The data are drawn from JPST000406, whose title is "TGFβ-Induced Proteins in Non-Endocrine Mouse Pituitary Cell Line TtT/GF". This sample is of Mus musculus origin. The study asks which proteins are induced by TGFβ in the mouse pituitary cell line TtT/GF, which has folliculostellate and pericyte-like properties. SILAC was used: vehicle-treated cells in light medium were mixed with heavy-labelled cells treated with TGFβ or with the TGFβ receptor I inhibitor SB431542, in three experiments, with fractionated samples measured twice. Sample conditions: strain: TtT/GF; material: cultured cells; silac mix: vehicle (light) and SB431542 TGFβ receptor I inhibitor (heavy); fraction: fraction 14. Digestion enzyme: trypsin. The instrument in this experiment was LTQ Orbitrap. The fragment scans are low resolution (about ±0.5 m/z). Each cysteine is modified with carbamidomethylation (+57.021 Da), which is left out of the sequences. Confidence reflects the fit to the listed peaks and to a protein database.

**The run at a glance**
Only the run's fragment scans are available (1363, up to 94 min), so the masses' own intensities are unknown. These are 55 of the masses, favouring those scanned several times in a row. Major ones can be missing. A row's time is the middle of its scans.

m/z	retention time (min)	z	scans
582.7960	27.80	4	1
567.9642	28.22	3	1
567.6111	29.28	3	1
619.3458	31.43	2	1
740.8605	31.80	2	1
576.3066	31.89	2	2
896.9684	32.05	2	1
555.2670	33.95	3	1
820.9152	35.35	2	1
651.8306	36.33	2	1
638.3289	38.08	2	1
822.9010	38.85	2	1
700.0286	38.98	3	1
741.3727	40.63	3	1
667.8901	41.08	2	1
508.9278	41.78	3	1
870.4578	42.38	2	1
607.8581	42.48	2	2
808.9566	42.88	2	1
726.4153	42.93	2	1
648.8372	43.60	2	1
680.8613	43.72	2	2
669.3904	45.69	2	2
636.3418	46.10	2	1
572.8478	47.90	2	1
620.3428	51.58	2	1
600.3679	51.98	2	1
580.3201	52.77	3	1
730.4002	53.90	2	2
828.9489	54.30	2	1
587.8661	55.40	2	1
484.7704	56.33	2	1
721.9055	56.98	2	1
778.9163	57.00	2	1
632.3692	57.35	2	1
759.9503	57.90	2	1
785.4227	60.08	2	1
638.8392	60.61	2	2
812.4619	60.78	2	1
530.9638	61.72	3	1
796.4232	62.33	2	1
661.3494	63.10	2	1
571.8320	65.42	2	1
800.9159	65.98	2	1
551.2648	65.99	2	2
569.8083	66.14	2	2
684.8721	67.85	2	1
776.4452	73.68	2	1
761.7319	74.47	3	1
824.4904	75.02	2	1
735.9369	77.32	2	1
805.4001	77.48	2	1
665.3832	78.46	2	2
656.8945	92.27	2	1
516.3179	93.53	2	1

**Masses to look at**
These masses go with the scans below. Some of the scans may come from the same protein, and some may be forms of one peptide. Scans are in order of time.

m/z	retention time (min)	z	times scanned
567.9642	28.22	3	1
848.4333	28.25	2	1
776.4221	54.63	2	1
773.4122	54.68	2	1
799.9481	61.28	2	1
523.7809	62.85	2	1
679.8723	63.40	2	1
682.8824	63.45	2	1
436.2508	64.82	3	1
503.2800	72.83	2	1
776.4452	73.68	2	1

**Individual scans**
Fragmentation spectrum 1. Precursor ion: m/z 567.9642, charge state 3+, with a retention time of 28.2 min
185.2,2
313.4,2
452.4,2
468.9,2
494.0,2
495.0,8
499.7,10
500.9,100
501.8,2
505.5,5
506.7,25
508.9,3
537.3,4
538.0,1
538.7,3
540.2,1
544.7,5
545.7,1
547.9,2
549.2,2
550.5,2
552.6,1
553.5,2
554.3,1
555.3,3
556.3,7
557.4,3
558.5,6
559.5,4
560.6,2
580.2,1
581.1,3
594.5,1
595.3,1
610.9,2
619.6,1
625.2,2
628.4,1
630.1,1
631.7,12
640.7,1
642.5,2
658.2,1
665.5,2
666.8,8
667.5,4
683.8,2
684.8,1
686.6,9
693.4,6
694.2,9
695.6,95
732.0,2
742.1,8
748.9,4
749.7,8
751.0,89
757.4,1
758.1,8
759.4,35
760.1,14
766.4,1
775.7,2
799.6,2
Top candidate: AIQGATSHHLGQNFSK[Label:13C(6)]
Probability correct: 99%
Ions assigned: 695.6: y13^2+ | 759.4: y14^2+ | 506.7: y14^3+ | 631.7: y11^2+ | 499.7: b10-H2O^2+ | 686.6: y13-H2O^2+ or y6 | 666.8: y12^2+ | 508.9: b10^2+ | 581.1: y10^2+ | 185.2: b2 | 313.4: b3

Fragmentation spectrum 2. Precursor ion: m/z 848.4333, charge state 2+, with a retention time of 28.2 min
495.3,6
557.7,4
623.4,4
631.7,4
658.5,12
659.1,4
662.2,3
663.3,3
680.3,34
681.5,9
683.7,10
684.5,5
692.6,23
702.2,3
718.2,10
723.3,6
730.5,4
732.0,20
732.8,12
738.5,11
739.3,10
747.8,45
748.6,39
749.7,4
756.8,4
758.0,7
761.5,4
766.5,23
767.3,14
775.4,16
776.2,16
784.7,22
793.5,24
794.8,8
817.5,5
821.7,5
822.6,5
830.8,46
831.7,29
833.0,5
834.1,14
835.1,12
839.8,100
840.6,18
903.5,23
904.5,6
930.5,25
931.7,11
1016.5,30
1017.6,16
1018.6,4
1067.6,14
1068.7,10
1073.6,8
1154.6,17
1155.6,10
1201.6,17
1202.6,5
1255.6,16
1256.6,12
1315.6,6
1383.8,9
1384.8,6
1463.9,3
Top candidate: AIQGATSHHLGQNFSK
Probability correct: 99%
Ions assigned: 839.8: precursor-H2O^2+ | 680.3: y6 | 1016.5: b10 | 930.5: y8 | 793.5: y7 | 766.5: b8 | 903.5: b9 | 692.6: y13^2+ | 732.0: b14^2+ | 1201.6: b12 | 1154.6: y10 | 1255.6: y11 | 775.4: b15^2+ or y7-H2O | 1017.6: b10 M+1 | 1067.6: y9 | 767.3: b8 M+1 | 658.5: b13^2+ | 1256.6: y11 M+1 | 738.5: a8 | 1068.7: y9 M+1 | 1155.6: y10 M+1 | 1383.8: y13 | 681.5: y6 M+1 | 1073.6: b11 | 1315.6: b13 | 1384.8: y13 M+1 | 904.5: b9 M+1 | 495.3: y4 | 1202.6: b12 M+1 | 623.4: y5 | 663.3: y6-NH3

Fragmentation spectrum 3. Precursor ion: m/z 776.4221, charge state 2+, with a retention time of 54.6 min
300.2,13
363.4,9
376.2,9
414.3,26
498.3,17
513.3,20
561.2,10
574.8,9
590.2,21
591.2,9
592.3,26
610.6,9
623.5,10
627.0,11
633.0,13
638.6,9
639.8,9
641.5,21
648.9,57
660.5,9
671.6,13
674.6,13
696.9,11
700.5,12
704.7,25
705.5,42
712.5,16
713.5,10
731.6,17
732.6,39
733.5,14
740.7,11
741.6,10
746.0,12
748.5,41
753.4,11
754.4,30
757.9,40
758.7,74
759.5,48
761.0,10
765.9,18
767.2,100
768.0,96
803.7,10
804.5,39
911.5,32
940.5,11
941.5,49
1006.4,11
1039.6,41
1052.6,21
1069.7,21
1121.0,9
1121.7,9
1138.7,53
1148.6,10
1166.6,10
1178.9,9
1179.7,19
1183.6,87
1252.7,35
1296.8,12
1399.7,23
Top candidate: AALLNQHYQVNFK[Label:13C(6)]
Probability correct: 99%
Ions assigned: 767.2: precursor-H2O^2+ | 1183.6: y9 | 648.9: y10^2+ | 1138.7: b10 | 941.5: y7 | 705.5: y11^2+ | 748.5: b7 | 1039.6: b9 | 804.5: y6 | 1252.7: b11 | 911.5: b8 | 592.3: y9^2+ | 414.3: y3 | 1399.7: b12 | 1052.6: y8-NH3 | 641.5: y5 | 1069.7: y8 | 513.3: y4 | 300.2: y2 | 1296.8: y10 | 1166.6: y9-NH3 | 623.5: y5-H2O | 1121.7: b10-NH3

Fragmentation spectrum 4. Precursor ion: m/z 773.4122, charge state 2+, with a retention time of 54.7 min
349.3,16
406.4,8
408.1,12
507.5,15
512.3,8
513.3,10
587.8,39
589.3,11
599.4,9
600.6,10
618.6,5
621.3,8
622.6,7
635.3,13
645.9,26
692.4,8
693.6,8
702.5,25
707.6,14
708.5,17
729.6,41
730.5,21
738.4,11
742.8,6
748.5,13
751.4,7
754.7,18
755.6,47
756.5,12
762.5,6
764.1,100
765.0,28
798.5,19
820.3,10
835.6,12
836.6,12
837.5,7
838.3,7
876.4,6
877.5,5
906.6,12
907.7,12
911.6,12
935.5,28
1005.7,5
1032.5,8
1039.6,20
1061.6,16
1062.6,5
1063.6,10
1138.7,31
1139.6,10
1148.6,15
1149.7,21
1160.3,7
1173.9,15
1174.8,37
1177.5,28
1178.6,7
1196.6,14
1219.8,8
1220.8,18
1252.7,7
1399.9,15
Relative to scan 3, this peptide measures about 6.02 Da lighter. The peaks in common include that scan's b7, b8, b9, b10 and b11. Moved by the same mass: scan 3's y5 to 635.3, y6 to 798.5, y7 to 935.5, y8 to 1063.6, y9 to 1177.5.
Top candidate: AALLNQHYQVNFK
Probability correct: 99%
Ions assigned: 764.1: precursor-H2O^2+ | 1138.7: b10 | 1177.5: y9 | 935.5: y7 | 645.9: y10^2+ | 702.5: y11^2+ | 1039.6: b9 | 798.5: y6 | 635.3: y5 | 748.5: b7 | 911.6: b8 | 589.3: y9^2+ | 1063.6: y8 | 1139.6: b10 M+1 | 1178.6: y9 M+1 | 1252.7: b11

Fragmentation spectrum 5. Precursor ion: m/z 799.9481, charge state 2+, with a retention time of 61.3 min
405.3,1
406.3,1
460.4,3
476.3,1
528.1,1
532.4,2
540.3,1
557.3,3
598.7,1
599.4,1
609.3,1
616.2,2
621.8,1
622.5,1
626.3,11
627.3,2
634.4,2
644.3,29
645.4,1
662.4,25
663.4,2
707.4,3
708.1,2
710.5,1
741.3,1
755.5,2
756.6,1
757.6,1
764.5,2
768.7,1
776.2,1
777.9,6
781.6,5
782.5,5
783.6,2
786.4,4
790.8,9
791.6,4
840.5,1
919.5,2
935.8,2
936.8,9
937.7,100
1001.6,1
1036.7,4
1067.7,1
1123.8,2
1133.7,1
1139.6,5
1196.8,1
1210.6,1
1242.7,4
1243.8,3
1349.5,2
Top candidate: AGPYSSVPPPSVPLPK[Label:13C(6)]
Probability correct: 99%
Ions assigned: 937.7: y9 | 644.3: b7-H2O | 662.4: b7 | 790.8: precursor-H2O^2+ | 1139.6: b12 | 1036.7: y10 | 460.4: y4 | 1123.8: y11 | 663.4: b7 M+1 | 645.4: b7-H2O M+1

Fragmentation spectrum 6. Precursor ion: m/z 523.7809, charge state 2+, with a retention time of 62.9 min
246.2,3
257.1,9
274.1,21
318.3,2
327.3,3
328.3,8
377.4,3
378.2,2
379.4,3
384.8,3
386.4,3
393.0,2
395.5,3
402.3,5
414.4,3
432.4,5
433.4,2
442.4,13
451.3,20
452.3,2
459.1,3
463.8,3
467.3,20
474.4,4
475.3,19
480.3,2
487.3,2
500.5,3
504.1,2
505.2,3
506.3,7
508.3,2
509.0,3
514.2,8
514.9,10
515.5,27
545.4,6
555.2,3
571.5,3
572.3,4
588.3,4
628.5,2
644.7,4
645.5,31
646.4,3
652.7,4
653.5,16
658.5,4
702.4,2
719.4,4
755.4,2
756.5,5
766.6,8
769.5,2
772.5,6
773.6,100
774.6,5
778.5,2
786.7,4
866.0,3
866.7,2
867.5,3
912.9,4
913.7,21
Top candidate: LCQGLFFR[Label:13C(6)]
Probability correct: 99%
Ions assigned: 773.6: y6 | 645.5: y5 | 274.1: b2 | 467.3: y7^2+ | 475.3: y3 | 514.9: precursor-H2O^2+ | 328.3: y2 | 756.5: y6-NH3 | 402.3: b3 | 774.6: y6 M+1 | 572.3: b5 | 719.4: b6 | 246.2: a2 | 571.5: y4-NH3 | 555.2: b5-NH3 | 646.4: y5 M+1 | 702.4: b6-NH3 | 628.5: y5-NH3

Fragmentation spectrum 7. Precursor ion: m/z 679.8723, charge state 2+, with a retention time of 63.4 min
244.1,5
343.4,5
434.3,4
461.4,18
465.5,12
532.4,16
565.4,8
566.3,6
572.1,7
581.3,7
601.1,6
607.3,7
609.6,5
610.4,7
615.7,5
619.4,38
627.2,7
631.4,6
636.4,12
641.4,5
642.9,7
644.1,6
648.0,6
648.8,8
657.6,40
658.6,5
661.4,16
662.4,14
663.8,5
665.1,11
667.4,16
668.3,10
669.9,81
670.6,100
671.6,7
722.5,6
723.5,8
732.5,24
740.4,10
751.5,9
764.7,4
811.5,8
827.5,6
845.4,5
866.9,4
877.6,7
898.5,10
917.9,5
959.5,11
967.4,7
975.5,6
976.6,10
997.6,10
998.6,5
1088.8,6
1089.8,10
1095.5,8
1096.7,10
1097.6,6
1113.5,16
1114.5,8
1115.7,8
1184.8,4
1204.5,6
Top candidate: ASLQNLLSASQAR
Probability correct: 99%
Ions assigned: 670.6: precursor-H2O^2+ | 619.4: y6 | 732.5: y7 | 461.4: y4 | 532.4: y5 | 1113.5: b11 | 959.5: y9 | 740.4: b7 | 1096.7: b11-NH3 | 898.5: b9 | 723.5: b7-NH3 | 1114.5: b11 M+1 | 1095.5: b11-H2O | 627.2: b6 | 610.4: b6-NH3 | 722.5: b7-H2O | 1097.6: b11-NH3 M+1 | 244.1: a3 | 845.4: y8 | 1184.8: b12

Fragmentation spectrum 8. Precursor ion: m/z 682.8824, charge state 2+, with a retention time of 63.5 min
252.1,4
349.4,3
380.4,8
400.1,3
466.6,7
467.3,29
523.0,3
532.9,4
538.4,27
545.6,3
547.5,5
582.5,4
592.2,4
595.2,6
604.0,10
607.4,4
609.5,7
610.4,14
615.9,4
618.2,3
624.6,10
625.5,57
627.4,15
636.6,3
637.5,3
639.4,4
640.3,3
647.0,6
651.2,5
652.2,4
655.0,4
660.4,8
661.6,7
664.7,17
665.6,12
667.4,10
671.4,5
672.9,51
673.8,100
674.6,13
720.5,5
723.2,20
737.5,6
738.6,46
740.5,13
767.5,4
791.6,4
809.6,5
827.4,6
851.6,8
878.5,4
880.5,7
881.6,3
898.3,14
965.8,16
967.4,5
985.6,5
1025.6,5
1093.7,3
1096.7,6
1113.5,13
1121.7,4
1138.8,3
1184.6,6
Relative to scan 7, this peptide measures about 6.02 Da heavier. Shared peaks include scan 7's b6, b7, b11 and b12. Shifted by that mass: that scan's y4 to 467.3, y5 to 538.4, y6 to 625.5, y7 to 738.6, y8 to 851.6.
Top candidate: ASLQNLLSASQAR[Label:13C(6)]
Probability correct: 99%
Ions assigned: 673.8: precursor-H2O^2+ | 625.5: y6 | 738.6: y7 | 467.3: y4 | 538.4: y5 | 965.8: y9 | 627.4: b6 | 610.4: b6-NH3 | 740.5: b7 | 1113.5: b11 | 604.0: y11^2+ | 380.4: y3 | 851.6: y8 | 609.5: b6-H2O | 880.5: b9-H2O | 1096.7: b11-NH3 | 1184.6: b12 | 547.5: y10^2+ | 720.5: y7-H2O | 985.6: b10 | 809.6: b8-H2O | 252.1: y2 | 607.4: y6-H2O | 1093.7: y10

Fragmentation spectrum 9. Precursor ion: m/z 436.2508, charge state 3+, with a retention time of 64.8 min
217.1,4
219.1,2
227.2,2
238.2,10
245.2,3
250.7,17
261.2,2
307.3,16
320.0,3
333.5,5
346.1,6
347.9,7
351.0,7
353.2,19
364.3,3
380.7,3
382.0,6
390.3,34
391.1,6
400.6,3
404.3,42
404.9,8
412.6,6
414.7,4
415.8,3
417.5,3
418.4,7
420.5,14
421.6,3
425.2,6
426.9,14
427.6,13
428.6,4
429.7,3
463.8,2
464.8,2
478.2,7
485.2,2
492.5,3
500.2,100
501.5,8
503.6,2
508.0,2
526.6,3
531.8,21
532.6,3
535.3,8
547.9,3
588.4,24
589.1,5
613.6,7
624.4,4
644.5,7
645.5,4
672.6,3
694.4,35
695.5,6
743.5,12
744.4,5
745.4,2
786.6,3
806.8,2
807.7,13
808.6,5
Top candidate: MLK[Label:13C(6)]PAFIFDGR[Label:13C(6)]
Probability correct: 99%
Ions assigned: 500.2: y4 | 404.3: b7^2+ | 694.4: b6 | 588.4: y10^2+ | 531.8: y9^2+ | 353.2: y3 | 250.7: y4^2+ | 307.3: y5^2+ | 807.7: b7 | 238.2: y2 | 695.5: b6 M+1 | 808.6: b7 M+1 | 245.2: b2 | 380.7: y6^2+ | 227.2: b2-H2O

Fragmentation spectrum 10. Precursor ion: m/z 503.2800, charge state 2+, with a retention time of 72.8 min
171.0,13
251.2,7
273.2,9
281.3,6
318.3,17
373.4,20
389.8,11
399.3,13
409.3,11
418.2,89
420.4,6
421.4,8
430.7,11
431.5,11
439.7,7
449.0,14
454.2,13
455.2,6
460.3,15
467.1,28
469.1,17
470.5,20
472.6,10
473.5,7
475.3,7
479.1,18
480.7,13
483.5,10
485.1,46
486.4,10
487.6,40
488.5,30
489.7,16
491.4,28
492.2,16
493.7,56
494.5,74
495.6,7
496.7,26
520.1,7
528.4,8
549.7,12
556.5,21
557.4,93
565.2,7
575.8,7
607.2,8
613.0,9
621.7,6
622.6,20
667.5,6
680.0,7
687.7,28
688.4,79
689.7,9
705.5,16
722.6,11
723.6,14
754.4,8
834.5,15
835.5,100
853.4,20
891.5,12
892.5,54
Top candidate: LGFMSAFVK[Label:13C(6)]
Probability correct: 99%
Ions assigned: 835.5: y7 | 557.4: y5 | 418.2: y7^2+ | 688.4: y6 | 494.5: precursor-H2O^2+ | 892.5: y8 | 470.5: y4 | 853.4: b8 | 318.3: b3 | 399.3: y3 | 607.2: b6 | 754.4: b7

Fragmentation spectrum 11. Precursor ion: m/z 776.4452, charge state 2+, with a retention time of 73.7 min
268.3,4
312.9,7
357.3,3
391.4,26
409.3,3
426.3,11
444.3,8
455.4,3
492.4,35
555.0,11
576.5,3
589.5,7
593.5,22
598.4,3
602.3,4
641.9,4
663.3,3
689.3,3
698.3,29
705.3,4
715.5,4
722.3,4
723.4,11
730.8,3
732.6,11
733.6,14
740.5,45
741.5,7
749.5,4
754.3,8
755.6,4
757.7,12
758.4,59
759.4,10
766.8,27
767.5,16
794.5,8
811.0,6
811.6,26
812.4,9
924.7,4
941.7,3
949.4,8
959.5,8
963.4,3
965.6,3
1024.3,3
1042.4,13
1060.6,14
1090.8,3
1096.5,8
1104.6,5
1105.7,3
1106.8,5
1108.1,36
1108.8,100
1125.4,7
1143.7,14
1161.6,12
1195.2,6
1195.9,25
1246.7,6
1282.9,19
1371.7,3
Top candidate: GVLSSPSLAFTTPIR[Label:13C(6)]
Probability correct: 99%
Ions assigned: 1108.8: y10 | 740.5: y6 | 492.4: y4 | 391.4: y3 | 811.6: y7 | 1195.9: y11 | 593.5: y5 | 1282.9: y12 | 767.5: precursor-H2O^2+ | 1143.7: b12-H2O | 1060.6: b11 | 1161.6: b12 | 555.0: y10^2+ | 426.3: b5-H2O | 723.4: b8-H2O or y6-NH3 | 444.3: b5 | 959.5: b10 | 641.9: y12^2+ | 924.7: y8 | 598.4: y11^2+ | 1371.7: b14 | 1090.8: y10-H2O | 941.7: b10-H2O | 357.3: b4 | 576.5: y5-NH3

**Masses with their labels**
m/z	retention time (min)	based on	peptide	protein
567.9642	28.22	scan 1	AIQGATSHHLGQNFSK[Label:13C(6)]	Eprs1
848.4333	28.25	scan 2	AIQGATSHHLGQNFSK	Eprs1
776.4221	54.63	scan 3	AALLNQHYQVNFK[Label:13C(6)]	Eprs1
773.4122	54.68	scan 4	AALLNQHYQVNFK	Eprs1
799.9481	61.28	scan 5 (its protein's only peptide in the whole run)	AGPYSSVPPPSVPLPK[Label:13C(6)]	Nolc1 (rests on one peptide)
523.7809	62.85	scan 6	LCQGLFFR[Label:13C(6)]	Hyou1
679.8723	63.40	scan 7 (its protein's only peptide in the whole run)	ASLQNLLSASQAR	Fah (rests on one peptide)
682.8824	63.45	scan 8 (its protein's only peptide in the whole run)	ASLQNLLSASQAR[Label:13C(6)]	Fah (rests on one peptide)
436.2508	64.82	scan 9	MLK[Label:13C(6)]PAFIFDGR[Label:13C(6)]	Ugdh
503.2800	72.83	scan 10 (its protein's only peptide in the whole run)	LGFMSAFVK[Label:13C(6)]	Dlst (rests on one peptide)
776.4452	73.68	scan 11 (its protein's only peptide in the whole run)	GVLSSPSLAFTTPIR[Label:13C(6)]	Nup35 (rests on one peptide)

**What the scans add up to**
- Scans 1, 2, 3 and 4: 2 peptides of Bifunctional glutamate/proline--tRNA ligase (Eprs1, Q8CGC7). These scans cover residues 217-229 and 1235-1250 of its 1512 residues.